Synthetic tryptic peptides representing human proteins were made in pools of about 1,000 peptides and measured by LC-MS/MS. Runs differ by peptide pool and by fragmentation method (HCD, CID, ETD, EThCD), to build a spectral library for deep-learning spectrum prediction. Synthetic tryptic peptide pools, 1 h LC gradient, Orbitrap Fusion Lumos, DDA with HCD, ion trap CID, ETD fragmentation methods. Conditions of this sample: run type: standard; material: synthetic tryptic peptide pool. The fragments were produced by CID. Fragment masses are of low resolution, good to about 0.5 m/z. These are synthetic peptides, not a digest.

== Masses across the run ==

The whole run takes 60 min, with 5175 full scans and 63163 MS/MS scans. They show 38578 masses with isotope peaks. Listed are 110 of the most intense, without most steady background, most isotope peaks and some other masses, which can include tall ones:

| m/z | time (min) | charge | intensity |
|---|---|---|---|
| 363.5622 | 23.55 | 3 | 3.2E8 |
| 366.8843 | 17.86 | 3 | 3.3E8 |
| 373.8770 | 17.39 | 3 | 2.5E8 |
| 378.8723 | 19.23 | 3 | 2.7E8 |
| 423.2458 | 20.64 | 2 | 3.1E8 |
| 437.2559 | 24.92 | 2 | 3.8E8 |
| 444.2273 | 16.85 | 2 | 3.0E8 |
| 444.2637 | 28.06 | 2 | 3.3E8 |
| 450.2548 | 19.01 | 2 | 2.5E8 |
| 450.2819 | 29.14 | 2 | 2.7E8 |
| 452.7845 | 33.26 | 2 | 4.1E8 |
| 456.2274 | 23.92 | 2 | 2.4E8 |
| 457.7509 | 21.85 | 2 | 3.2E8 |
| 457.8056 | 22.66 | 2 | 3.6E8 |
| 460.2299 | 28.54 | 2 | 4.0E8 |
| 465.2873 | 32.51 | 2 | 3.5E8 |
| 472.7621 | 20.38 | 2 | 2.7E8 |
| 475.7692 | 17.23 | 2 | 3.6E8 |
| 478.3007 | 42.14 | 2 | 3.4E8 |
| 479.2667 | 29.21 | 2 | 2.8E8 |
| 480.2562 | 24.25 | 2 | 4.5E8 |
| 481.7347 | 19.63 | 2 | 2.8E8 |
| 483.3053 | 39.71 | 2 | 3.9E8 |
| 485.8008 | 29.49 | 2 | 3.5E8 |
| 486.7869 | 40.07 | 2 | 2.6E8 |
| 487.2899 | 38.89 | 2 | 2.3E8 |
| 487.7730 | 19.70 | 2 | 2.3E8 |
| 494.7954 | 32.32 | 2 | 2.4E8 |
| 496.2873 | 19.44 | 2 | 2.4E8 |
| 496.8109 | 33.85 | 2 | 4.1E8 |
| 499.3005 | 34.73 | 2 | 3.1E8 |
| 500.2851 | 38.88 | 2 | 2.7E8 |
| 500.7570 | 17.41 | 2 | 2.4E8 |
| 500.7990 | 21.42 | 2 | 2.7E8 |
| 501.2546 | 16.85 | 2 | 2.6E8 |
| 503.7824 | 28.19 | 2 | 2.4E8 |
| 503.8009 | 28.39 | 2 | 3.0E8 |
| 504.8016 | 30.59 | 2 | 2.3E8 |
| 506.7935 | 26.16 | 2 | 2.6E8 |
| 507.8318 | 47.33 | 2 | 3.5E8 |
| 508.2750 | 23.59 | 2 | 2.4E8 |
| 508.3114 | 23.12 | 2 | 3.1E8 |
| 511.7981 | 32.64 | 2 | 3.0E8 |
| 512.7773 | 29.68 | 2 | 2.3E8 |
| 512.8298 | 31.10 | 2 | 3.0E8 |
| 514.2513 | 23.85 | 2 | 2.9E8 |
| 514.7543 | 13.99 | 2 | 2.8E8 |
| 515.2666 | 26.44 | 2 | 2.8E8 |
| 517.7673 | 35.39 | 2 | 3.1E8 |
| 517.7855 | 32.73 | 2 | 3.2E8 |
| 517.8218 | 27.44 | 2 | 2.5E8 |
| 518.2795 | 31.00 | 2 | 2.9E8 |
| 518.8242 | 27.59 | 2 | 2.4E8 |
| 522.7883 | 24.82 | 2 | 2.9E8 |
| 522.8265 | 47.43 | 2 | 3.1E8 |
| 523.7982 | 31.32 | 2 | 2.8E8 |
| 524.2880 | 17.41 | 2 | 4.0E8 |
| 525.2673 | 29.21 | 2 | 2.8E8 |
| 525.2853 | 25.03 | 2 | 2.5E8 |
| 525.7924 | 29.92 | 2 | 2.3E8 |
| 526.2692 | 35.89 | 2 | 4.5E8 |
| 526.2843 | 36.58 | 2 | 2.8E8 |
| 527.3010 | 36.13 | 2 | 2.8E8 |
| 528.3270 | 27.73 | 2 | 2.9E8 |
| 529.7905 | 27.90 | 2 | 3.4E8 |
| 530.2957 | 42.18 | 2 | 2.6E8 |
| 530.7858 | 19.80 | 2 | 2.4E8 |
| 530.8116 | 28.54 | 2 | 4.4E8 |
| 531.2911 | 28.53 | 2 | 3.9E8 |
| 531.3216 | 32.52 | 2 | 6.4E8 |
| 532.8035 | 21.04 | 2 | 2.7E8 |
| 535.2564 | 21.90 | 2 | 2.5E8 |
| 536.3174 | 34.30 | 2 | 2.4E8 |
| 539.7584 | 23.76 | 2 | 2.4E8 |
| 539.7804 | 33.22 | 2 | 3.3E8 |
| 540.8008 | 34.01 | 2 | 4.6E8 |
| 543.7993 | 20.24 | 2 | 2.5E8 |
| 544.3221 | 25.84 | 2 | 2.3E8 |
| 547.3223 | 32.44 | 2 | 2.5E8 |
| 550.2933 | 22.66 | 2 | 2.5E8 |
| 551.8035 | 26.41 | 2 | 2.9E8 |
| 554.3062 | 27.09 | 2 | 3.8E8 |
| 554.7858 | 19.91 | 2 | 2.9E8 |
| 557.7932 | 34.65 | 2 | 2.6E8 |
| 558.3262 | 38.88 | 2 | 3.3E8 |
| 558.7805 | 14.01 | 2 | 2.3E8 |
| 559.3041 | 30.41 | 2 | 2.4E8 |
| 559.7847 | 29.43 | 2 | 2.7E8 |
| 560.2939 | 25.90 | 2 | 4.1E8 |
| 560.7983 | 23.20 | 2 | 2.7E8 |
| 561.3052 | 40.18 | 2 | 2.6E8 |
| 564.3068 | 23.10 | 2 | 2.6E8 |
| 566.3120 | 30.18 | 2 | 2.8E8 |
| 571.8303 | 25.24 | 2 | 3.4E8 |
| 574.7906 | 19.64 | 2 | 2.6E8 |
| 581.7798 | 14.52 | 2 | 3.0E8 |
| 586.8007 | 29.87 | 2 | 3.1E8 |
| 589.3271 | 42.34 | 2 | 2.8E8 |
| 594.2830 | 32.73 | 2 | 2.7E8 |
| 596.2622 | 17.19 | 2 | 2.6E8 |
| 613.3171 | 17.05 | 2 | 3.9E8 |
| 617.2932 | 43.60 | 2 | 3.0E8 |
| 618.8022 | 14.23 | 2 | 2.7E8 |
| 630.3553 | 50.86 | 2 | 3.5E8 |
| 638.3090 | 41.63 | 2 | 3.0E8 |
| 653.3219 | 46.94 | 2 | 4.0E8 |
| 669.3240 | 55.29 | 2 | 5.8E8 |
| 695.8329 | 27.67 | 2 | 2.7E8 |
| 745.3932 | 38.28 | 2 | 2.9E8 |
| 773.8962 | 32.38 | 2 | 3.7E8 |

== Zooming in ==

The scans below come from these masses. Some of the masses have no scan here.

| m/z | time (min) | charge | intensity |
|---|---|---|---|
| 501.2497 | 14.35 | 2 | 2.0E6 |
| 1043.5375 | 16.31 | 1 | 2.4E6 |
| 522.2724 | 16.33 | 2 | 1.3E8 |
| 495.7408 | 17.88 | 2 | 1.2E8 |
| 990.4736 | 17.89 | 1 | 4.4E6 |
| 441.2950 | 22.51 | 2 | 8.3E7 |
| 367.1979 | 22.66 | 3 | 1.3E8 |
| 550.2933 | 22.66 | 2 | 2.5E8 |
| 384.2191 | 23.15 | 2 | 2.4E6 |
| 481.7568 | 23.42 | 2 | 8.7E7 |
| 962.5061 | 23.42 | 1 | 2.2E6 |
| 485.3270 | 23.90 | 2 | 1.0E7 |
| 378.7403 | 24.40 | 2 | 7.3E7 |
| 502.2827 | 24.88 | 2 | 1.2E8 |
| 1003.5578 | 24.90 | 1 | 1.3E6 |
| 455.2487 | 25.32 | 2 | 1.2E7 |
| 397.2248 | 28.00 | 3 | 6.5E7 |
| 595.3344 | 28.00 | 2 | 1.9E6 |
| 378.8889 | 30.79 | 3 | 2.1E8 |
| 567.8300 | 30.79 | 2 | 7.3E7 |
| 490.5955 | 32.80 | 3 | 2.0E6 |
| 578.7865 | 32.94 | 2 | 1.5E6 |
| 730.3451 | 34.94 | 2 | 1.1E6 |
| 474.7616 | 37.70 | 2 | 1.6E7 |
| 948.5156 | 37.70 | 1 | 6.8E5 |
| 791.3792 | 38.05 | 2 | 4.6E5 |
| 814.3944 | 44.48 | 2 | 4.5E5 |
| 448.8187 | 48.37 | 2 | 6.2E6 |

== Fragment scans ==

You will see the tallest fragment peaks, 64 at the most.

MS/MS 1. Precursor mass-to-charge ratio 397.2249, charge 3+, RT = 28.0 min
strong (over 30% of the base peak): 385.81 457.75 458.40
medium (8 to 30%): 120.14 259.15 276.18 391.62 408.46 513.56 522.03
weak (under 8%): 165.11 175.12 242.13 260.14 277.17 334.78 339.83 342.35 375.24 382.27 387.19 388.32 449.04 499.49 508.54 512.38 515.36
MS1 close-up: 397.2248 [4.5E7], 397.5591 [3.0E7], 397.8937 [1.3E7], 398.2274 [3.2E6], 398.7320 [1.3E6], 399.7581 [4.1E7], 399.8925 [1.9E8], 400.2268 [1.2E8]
Rank 1: FQVFRISHR - 0.99
Fragment assignments: imm. F (120.14), y1 (175.12), b2-NH3 (259.15), b2 (276.18), b3 (375.24), precursor-H2O(3+) (391.62), y6(2+) (408.46), y7(2+) (457.75), y8(2+) (522.03)

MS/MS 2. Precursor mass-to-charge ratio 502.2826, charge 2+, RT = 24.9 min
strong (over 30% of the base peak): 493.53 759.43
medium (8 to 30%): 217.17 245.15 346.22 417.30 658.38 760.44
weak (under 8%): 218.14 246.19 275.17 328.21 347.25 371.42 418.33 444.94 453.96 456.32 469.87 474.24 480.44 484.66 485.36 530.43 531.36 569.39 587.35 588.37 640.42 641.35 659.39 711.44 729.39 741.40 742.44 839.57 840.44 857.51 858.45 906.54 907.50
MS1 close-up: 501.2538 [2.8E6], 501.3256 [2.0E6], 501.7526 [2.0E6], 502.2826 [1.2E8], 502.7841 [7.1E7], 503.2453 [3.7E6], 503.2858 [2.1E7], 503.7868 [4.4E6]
Rank 1: PFTQLAAQK - 0.99
Fragment assignments: a2 (217.17), b2 (245.15), b3 or y3 (346.22), y7-H2O(2+) (371.42), y4 (417.30), y4+i (418.33), b4 (474.24), precursor-H2O(2+) (493.53), y5 (530.43), y5+i (531.36), b5 (587.35), b5+i (588.37), y6 or b6 (658.38), y7 (759.43), y7+i (760.44), b8 (857.51), b8+i (858.45), y8 (906.54), y8+i (907.50)

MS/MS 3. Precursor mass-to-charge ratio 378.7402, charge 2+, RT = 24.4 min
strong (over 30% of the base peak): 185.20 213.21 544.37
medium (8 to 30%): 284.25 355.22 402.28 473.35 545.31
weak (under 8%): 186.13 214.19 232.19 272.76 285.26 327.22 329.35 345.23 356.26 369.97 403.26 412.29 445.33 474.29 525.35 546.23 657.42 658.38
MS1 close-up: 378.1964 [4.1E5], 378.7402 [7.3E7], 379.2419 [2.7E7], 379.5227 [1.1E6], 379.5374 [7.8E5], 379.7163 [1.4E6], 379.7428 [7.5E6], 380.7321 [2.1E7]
Rank 1: not identified

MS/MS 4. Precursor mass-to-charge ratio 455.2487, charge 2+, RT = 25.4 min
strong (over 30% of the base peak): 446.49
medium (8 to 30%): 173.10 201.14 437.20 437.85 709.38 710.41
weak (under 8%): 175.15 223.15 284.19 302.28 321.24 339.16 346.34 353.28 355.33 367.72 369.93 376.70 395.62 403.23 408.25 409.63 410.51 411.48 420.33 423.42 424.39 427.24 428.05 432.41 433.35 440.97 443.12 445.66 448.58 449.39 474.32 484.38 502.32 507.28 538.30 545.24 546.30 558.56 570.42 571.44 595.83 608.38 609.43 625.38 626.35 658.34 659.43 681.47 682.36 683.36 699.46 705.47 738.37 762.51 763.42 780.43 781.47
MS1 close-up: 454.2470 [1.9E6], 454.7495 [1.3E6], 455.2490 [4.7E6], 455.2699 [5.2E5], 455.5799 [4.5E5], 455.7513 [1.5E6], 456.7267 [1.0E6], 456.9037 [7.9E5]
Rank 1: SLTTVSSSK - 0.99
Fragment assignments: a2 (173.10), b2 (201.14), b3 (302.28), y7(2+) (355.33), b4 (403.23), y4 (408.25), precursor-H2O(2+) (446.49), y5 (507.28), y6 (608.38), y6+i (609.43), y7 (709.38), y7+i (710.41)

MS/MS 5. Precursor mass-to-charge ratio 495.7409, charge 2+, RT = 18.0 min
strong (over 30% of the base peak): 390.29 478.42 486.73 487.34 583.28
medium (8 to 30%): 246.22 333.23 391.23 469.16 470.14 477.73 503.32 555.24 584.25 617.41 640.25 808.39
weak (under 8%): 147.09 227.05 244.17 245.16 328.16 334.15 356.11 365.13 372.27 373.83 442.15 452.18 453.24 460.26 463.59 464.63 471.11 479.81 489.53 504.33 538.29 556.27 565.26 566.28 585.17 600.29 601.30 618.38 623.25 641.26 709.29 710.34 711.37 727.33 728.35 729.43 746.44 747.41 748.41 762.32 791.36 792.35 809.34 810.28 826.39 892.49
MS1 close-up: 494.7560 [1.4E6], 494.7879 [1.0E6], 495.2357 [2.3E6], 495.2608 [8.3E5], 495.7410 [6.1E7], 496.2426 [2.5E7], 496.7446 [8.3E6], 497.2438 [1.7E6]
Rank 1: EDENLGSVK - 0.99
Fragment assignments: y1 (147.09), b2-H2O (227.05), y2 (246.22), y3 (333.23), b3-H2O (356.11), y4-H2O (372.27), y7(2+) (373.83), y4 (390.29), y4+i (391.23), b4-H2O (470.14), precursor-H2O(2+) (486.73), y5 (503.32), y5+i (504.33), b5-H2O (583.28), b5 (601.30), y6 (617.41), y6+i (618.38), b6-H2O (640.25), b7-H2O (727.33), y7 (746.44), y7+i (747.41), b8-H2O (826.39)

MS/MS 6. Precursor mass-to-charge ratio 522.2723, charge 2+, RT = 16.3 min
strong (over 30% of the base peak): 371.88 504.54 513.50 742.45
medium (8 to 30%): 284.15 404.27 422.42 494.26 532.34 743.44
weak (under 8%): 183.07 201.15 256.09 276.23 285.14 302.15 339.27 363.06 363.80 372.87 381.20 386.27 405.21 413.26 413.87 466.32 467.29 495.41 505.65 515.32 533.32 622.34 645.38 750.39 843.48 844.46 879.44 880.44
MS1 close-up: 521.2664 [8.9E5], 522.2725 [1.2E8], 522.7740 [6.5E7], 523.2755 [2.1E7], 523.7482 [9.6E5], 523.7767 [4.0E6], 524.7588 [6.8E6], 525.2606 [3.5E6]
Rank 1: EATPLQQEK - 0.99
Fragment assignments: b2 (201.15), y2 (276.23), b3-H2O (284.15), b3 (302.15), y6(2+) (371.88), b4-H2O (381.20), y3 (404.27), y3+i (405.21), y7-H2O(2+) (413.26), y7(2+) (422.42), b5-H2O (494.26), b5-H2O+i (495.41), precursor-H2O(2+) (513.50), y4 (532.34), y4+i (533.32), b6-H2O (622.34), y6 (742.45), y6+i (743.44), b7-H2O (750.39), y7 (843.48), y7+i (844.46), b8-H2O (879.44)

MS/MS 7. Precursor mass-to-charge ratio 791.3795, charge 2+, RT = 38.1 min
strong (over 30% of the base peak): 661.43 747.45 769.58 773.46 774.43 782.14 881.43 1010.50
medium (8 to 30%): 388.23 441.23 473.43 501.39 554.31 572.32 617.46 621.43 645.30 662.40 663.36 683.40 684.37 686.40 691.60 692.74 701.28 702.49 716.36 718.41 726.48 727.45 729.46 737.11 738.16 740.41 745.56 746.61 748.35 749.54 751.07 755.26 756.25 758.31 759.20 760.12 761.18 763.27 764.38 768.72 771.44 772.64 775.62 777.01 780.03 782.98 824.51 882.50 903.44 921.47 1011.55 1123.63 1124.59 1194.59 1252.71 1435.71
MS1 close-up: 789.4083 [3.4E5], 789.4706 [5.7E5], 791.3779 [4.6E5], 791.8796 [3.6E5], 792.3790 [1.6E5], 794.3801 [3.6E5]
Rank 1: EAEELEGYC(+57.02)IQLK - 0.99
Fragment assignments: y3 (388.23), b4-H2O (441.23), y4 (501.39), b5-H2O (554.31), b5 (572.32), y5 (661.43), y5+i (662.40), b6-H2O (683.40), y11(2+) (691.60), b6 (701.28), b7-H2O (740.41), b7 (758.31), precursor-H2O(2+) (782.14), y6 (824.51), y7 (881.43), y7+i (882.50), b8-H2O (903.44), b8 (921.47), y8 (1010.50), y8+i (1011.55), y9 (1123.63), y9+i (1124.59), b10 (1194.59), y10 (1252.71), b12 (1435.71)

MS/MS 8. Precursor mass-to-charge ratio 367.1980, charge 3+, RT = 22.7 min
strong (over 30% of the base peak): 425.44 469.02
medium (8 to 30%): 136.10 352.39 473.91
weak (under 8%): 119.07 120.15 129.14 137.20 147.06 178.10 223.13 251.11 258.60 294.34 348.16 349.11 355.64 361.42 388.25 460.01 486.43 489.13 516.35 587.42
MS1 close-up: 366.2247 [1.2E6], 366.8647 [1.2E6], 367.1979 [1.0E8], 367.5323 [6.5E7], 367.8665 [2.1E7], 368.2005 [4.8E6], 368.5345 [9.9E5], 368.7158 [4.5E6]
Rank 1: YSDFAKLQK - 0.99
Fragment assignments: y1-H2O (129.14), imm. Y (136.10), y1 (147.06), a2 (223.13), b2 (251.11), precursor-H2O(3+) (361.42), y3 (388.25), y7(2+) (425.44), y8(2+) (469.02), y4 (516.35), y5 (587.42)

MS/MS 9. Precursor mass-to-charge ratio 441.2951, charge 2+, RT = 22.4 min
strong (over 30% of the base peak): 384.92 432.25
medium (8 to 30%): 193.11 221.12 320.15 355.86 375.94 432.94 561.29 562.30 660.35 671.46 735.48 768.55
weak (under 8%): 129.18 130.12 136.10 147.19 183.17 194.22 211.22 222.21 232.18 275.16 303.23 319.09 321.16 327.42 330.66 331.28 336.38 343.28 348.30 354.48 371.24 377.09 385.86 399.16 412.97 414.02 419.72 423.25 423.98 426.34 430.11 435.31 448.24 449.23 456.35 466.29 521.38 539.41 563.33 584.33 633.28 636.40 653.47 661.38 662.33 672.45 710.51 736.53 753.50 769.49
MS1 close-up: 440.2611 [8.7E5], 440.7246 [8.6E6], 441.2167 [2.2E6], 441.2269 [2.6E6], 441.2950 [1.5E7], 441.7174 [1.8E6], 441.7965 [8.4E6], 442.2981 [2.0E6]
Rank 1: LPSKLPVK - 0.99
Fragment assignments: y1 (147.19), a2 (183.17), b2-H2O (193.11), b2 (211.22), y6(2+) (336.38), y3 (343.28), y7-H2O(2+) (375.94), y7(2+) (384.92), b4 (426.34), precursor-H2O(2+) (432.25), y4 (456.35), b5 (539.41), y5 (584.33), y6-H2O (653.47), y6 (671.46), y6+i (672.45), b7 (735.48), b7+i (736.53), y7 (768.55), y7+i (769.49)

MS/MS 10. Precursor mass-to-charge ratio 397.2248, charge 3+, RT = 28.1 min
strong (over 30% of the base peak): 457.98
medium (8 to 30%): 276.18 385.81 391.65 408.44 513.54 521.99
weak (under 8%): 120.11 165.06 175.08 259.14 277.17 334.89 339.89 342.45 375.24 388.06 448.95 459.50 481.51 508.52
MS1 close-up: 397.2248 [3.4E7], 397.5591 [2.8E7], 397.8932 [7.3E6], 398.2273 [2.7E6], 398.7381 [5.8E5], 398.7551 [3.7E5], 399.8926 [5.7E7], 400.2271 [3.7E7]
Same precursor as scan 1 and at about the same time. Shared peaks include that scan's b2, b3, y6(2+), y7(2+) and y8(2+).
Rank 1: FQVFRISHR - 0.99
Fragment assignments: b2-NH3 (259.14), b2 (276.18), b3 (375.24), precursor-H2O(3+) (391.65), y6(2+) (408.44), y7(2+) (457.98), y8(2+) (521.99)

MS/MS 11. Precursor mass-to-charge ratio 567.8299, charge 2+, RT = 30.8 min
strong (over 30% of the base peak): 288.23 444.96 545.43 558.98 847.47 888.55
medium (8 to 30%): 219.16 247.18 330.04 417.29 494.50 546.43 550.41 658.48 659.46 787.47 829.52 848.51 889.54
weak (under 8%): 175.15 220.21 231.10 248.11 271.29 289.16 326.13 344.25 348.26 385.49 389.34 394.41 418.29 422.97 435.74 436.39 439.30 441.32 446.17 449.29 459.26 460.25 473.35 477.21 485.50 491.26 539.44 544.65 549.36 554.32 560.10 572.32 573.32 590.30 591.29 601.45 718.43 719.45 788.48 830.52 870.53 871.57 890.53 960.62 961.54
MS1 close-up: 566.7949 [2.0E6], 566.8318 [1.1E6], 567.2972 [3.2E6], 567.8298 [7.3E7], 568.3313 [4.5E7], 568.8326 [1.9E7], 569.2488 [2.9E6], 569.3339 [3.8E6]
Rank 1: FVTELKELR - 0.99
Fragment assignments: y1 (175.15), a2 (219.16), b2 (247.18), y2-NH3 (271.29), y2 (288.23), y5(2+) (330.04), b3 (348.26), y3 (417.29), y3+i (418.29), y7(2+) (444.96), b4-H2O (459.26), b4-H2O+i (460.25), b4 (477.21), y8(2+) (494.50), y4 (545.43), y4+i (546.43), precursor-H2O(2+) (558.98), b5-H2O (572.32), b5-H2O+i (573.32), b5 (590.30), b5+i (591.29), y5 (658.48), y5+i (659.46), b6 (718.43), b6+i (719.45), y6 (787.47), y6+i (788.48), b7-H2O (829.52), b7 (847.47), b7+i (848.51), y7-H2O (870.53), y7-NH3 (871.57), y7 (888.55), y7+i (889.54), b8 (960.62), b8+i (961.54)

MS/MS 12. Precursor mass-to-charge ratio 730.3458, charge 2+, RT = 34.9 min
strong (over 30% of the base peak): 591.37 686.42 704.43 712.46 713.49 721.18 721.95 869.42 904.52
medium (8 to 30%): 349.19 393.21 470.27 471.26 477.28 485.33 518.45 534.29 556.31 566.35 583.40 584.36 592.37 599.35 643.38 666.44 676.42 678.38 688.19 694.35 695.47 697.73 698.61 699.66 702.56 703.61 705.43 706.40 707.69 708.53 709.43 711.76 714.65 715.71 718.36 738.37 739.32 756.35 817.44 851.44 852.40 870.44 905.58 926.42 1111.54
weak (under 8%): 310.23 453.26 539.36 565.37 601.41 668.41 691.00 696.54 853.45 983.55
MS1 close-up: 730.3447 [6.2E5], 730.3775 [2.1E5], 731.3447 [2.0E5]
Rank 1: DYNYSLLGGGASSR - 0.99
Fragment assignments: y3 (349.19), b3 (393.21), y5 (477.28), y6 (534.29), b4-NH3 (539.36), b4 (556.31), y7 (591.37), y7+i (592.37), b5 (643.38), y8 (704.43), y8+i (705.43), precursor-H2O(2+) (721.18), b6-H2O (738.37), b6 (756.35), y9 (817.44), b7-H2O (851.44), b7-NH3 (852.40), b7-NH3+i (853.45), b7 (869.42), b7+i (870.44), y10 (904.52), y10+i (905.58), b8 (926.42), b9 (983.55), b11 (1111.54)

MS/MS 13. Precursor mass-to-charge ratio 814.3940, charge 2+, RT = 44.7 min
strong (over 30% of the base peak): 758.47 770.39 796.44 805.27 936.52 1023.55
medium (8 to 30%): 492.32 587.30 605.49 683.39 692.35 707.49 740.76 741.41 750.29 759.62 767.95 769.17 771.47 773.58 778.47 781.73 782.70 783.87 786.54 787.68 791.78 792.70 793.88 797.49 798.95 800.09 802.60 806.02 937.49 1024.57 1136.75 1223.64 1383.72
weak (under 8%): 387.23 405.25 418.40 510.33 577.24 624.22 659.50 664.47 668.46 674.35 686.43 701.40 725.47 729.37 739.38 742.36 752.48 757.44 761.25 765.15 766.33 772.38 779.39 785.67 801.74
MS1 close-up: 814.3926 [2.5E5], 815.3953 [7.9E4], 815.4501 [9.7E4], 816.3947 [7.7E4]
Rank 1: FPC(+57.02)SISPFSIESTR - 0.99
Fragment assignments: b3-H2O (387.23), b3 (405.25), y4 or b4 (492.32), a5 (577.24), b5-H2O or y5-H2O (587.30), y5 or b5 (605.49), a6 (664.47), b6 or y6 (692.35), precursor-H2O(2+) (805.27), y8 (936.52), y8+i (937.49), y9 (1023.55), y9+i (1024.57), y10 or b10 (1136.75), y11 (1223.64), y12 (1383.72)

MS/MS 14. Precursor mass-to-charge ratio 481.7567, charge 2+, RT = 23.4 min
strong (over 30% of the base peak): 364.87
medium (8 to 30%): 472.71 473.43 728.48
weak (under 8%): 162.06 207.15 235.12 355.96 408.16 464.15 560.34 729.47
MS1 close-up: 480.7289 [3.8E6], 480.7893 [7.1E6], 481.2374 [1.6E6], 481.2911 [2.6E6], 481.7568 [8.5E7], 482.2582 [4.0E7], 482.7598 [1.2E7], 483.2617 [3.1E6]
Rank 1: FSPANTGIR - 0.90
Fragment assignments: a2 (207.15), b2 (235.12), y7-H2O(2+) (355.96), y7(2+) (364.87), precursor-H2O(2+) (472.71), y5 (560.34), y7 (728.48), y7+i (729.47)

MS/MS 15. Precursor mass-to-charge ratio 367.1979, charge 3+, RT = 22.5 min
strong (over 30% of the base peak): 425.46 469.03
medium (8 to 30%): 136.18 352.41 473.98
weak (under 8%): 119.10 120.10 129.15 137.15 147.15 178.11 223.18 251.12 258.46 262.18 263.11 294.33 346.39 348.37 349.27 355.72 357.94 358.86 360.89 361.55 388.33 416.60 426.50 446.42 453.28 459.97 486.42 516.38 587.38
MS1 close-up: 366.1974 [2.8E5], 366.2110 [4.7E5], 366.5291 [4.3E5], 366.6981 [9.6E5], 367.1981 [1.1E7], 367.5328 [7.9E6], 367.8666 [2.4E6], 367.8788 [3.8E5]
The same precursor as scan 8 and at about the same time. Recurring here: scan 8's b2, y1, y3, y4, y5, y7(2+) and y8(2+).
Rank 1: YSDFAKLQK - 0.99
Fragment assignments: y1-H2O (129.15), imm. Y (136.18), y1 (147.15), a2 (223.18), b2 (251.12), y5(2+) (294.33), y3 (388.33), y7(2+) (425.46), y8-H2O(2+) (459.97), y8(2+) (469.03), y4 (516.38), y5 (587.38)

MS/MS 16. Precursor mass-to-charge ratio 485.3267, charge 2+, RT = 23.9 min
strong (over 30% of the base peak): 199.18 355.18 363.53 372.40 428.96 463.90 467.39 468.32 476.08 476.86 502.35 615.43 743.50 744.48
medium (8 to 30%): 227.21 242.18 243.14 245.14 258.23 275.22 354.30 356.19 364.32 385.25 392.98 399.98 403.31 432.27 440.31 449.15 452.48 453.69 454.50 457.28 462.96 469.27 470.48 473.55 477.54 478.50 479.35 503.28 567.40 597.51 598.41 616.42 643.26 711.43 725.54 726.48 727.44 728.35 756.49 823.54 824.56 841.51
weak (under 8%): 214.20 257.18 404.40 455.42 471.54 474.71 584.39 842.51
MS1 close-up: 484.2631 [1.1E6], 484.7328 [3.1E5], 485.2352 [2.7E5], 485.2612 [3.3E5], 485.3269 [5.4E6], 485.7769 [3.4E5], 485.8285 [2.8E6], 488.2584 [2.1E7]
Rank 1: LLQIVKQK - 0.99
Fragment assignments: a2 (199.18), b2 (227.21), y2-H2O (257.18), y2 (275.22), b3 (355.18), y6(2+) (372.40), y3-H2O (385.25), y3 (403.31), y3+i (404.40), y7(2+) (428.96), precursor-H2O(2+) (476.08), y4 (502.35), y4+i (503.28), b5 (567.40), y5 (615.43), y5+i (616.42), y6-NH3 (726.48), y6-NH3+i (727.44), y6 (743.50), y6+i (744.48), b7 (823.54), b7+i (824.56)

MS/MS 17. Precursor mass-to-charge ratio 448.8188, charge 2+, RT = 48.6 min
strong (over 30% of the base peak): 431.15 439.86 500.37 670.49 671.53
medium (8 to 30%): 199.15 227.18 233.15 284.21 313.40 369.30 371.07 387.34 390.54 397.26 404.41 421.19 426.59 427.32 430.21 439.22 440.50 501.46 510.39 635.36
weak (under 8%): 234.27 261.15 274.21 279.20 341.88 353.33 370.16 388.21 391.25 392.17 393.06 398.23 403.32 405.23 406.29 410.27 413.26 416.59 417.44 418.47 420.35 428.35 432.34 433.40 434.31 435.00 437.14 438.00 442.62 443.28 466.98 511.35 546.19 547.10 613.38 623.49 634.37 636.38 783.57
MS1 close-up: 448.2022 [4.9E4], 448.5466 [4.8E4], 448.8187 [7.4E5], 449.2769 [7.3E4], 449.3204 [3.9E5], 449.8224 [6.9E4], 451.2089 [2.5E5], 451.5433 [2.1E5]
Rank 1: ILGLIIVR - 0.99
Fragment assignments: a2 (199.15), b2 (227.18), y2 (274.21), b3 (284.21), y3-H2O or a4 (369.30), y3 (387.34), y3+i (388.21), b4 (397.26), b4+i (398.23), precursor-H2O(2+) (439.86), y4 (500.37), y4+i (501.46), b5 (510.39), b5+i (511.35), y5 (613.38), b6 (623.49), y6 (670.49), y6+i (671.53), y7 (783.57)

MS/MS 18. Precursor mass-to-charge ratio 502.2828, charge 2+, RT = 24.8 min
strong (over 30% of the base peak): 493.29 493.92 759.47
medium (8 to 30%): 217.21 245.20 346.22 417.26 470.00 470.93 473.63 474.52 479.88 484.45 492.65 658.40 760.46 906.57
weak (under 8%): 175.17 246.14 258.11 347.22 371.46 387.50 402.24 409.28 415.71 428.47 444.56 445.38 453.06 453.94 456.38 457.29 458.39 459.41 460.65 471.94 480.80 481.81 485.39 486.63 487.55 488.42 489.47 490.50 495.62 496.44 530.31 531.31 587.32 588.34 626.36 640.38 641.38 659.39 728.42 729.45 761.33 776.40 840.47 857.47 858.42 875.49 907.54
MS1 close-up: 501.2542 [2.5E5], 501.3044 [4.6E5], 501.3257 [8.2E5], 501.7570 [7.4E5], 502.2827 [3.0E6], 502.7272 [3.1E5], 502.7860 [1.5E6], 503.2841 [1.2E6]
The same precursor as scan 2 and at about the same time. The peaks in common include that scan's b2, b5, b8, y4, y5, y7 and y8.
Rank 1: PFTQLAAQK - 0.99
Fragment assignments: a2 (217.21), b2 (245.20), b3 or y3 (346.22), y4 (417.26), b4-NH3 (457.29), precursor-H2O(2+) (493.29), y5 (530.31), y5+i (531.31), b5 (587.32), b5+i (588.34), y6 or b6 (658.40), b7 (729.45), y7 (759.47), y7+i (760.46), b8-NH3 (840.47), b8 (857.47), b8+i (858.42), y8 (906.57), y8+i (907.54)

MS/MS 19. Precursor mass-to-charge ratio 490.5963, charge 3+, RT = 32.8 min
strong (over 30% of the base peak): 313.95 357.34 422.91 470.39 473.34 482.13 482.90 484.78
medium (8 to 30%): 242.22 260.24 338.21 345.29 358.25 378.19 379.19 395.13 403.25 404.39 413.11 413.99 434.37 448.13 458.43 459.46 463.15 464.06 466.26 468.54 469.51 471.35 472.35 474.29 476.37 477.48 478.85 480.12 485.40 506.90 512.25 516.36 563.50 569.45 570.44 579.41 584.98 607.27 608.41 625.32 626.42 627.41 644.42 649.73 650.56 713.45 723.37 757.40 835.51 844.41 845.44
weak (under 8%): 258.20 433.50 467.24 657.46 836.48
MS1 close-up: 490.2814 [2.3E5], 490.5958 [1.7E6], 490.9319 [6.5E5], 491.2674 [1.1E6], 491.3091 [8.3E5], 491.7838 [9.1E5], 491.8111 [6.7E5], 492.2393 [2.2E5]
Rank 1: DGEERGLSPALGLR - 0.99
Fragment assignments: y6(2+) (313.95), y3 (345.29), y7(2+) (357.34), b7(2+) (379.19), b8(2+) (422.91), y4 (458.43), precursor-H2O(3+) (484.78), b10(2+) (506.90), b11(2+) (563.50), y11(2+) (584.98), y6 (626.42), y7 (713.45), b7 (757.40), b8 (844.41), b8+i (845.44)

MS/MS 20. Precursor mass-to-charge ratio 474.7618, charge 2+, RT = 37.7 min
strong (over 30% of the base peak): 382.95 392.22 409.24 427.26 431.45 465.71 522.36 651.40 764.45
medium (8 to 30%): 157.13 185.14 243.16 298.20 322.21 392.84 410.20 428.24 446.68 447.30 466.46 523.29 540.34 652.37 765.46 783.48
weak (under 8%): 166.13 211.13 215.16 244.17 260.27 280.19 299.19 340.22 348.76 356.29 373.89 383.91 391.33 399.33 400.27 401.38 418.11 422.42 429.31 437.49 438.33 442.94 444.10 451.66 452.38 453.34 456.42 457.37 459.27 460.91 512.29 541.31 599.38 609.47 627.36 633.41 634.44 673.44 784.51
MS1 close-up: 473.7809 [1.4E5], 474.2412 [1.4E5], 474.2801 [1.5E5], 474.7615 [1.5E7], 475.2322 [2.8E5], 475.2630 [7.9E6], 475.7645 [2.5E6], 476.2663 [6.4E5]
Rank 1: SPLEISRF - 0.99
Fragment assignments: a2 (157.13), y1 (166.13), b2 (185.14), b3-H2O (280.19), b3 (298.20), y2 (322.21), y6(2+) (382.95), b7(2+) or y3-NH3 (392.22), y3 (409.24), y3+i (410.20), b4 (427.26), b4+i (428.24), y7(2+) (431.45), precursor-H2O(2+) (465.71), y4 (522.36), y4+i (523.29), b5 (540.34), b5+i (541.31), a6 (599.38), b6 (627.36), y5-H2O (633.41), y5 (651.40), y5+i (652.37), y6 (764.45), b7 (783.48), b7+i (784.51)

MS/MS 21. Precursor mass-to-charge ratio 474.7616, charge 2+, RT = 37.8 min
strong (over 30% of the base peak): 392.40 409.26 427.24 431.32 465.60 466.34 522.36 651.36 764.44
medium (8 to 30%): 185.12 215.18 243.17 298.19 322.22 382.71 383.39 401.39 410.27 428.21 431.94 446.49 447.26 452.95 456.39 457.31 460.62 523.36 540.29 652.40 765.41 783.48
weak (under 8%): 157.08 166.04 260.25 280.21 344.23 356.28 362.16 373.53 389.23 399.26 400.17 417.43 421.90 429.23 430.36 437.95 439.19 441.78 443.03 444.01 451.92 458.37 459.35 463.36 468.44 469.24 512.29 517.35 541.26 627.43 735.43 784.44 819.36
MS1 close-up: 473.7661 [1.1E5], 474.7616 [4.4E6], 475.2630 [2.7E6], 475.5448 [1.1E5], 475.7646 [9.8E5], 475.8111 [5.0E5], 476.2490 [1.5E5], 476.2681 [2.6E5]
Same precursor as scan 20 and at about the same time. The peaks in common include that scan's y1, y2, y3, y4, y5, y6, y6(2+) and y7(2+).
Rank 1: SPLEISRF - 0.99
Fragment assignments: a2 (157.08), y1 (166.04), b2 (185.12), b3-H2O (280.21), b3 (298.19), y2 (322.22), y6(2+) (382.71), b7(2+) (392.40), a4 (399.26), y3 (409.26), y3+i (410.27), b4 (427.24), b4+i (428.21), y7(2+) (431.32), precursor-H2O(2+) (465.60), a5 (512.29), y4 (522.36), y4+i (523.36), b5 (540.29), b5+i (541.26), b6 (627.43), y5 (651.36), y5+i (652.40), y6 (764.44), b7 (783.48), b7+i (784.44)

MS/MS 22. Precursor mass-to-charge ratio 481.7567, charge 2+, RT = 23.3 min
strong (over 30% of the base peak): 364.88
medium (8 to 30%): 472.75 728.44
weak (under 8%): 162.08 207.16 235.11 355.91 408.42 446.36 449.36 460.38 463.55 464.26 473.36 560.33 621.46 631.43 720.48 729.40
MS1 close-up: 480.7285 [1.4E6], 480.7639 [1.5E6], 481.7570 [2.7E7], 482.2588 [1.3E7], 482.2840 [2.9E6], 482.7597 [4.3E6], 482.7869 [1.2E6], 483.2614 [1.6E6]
Same precursor as scan 14 and at about the same time. Shared peaks include that scan's b2, y7 and y7(2+).
Rank 1: FSPANTGIR - 0.99
Fragment assignments: a2 (207.16), b2 (235.11), y7-H2O(2+) (355.91), y7(2+) (364.88), y8(2+) (408.42), precursor-H2O(2+) (472.75), y7 (728.44), y7+i (729.40)

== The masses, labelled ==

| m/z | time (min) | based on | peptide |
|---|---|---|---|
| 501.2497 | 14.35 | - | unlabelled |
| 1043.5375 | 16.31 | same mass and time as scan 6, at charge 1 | EATPLQQEK |
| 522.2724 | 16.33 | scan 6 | EATPLQQEK |
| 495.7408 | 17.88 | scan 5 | EDENLGSVK |
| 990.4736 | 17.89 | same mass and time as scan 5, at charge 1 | EDENLGSVK |
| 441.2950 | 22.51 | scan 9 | LPSKLPVK |
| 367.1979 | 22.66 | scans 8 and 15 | YSDFAKLQK |
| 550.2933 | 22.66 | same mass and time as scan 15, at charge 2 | YSDFAKLQK |
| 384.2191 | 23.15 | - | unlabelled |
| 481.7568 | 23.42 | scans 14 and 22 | FSPANTGIR |
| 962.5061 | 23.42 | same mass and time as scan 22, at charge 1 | FSPANTGIR |
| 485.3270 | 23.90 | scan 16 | LLQIVKQK |
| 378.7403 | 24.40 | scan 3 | unlabelled |
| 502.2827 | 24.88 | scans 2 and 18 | PFTQLAAQK |
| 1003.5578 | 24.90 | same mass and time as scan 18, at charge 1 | PFTQLAAQK |
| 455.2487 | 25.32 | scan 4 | SLTTVSSSK |
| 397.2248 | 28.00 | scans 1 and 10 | FQVFRISHR |
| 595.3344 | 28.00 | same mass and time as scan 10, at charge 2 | FQVFRISHR |
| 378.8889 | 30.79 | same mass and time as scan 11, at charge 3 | FVTELKELR |
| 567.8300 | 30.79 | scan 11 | FVTELKELR |
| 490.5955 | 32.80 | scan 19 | DGEERGLSPALGLR |
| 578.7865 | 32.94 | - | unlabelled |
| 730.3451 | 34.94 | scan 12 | DYNYSLLGGGASSR |
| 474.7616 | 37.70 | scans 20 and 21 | SPLEISRF |
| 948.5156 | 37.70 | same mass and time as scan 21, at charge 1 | SPLEISRF |
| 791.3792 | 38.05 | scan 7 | EAEELEGYC(+57.02)IQLK |
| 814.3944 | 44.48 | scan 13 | FPC(+57.02)SISPFSIESTR |
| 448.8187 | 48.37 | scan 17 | ILGLIIVR |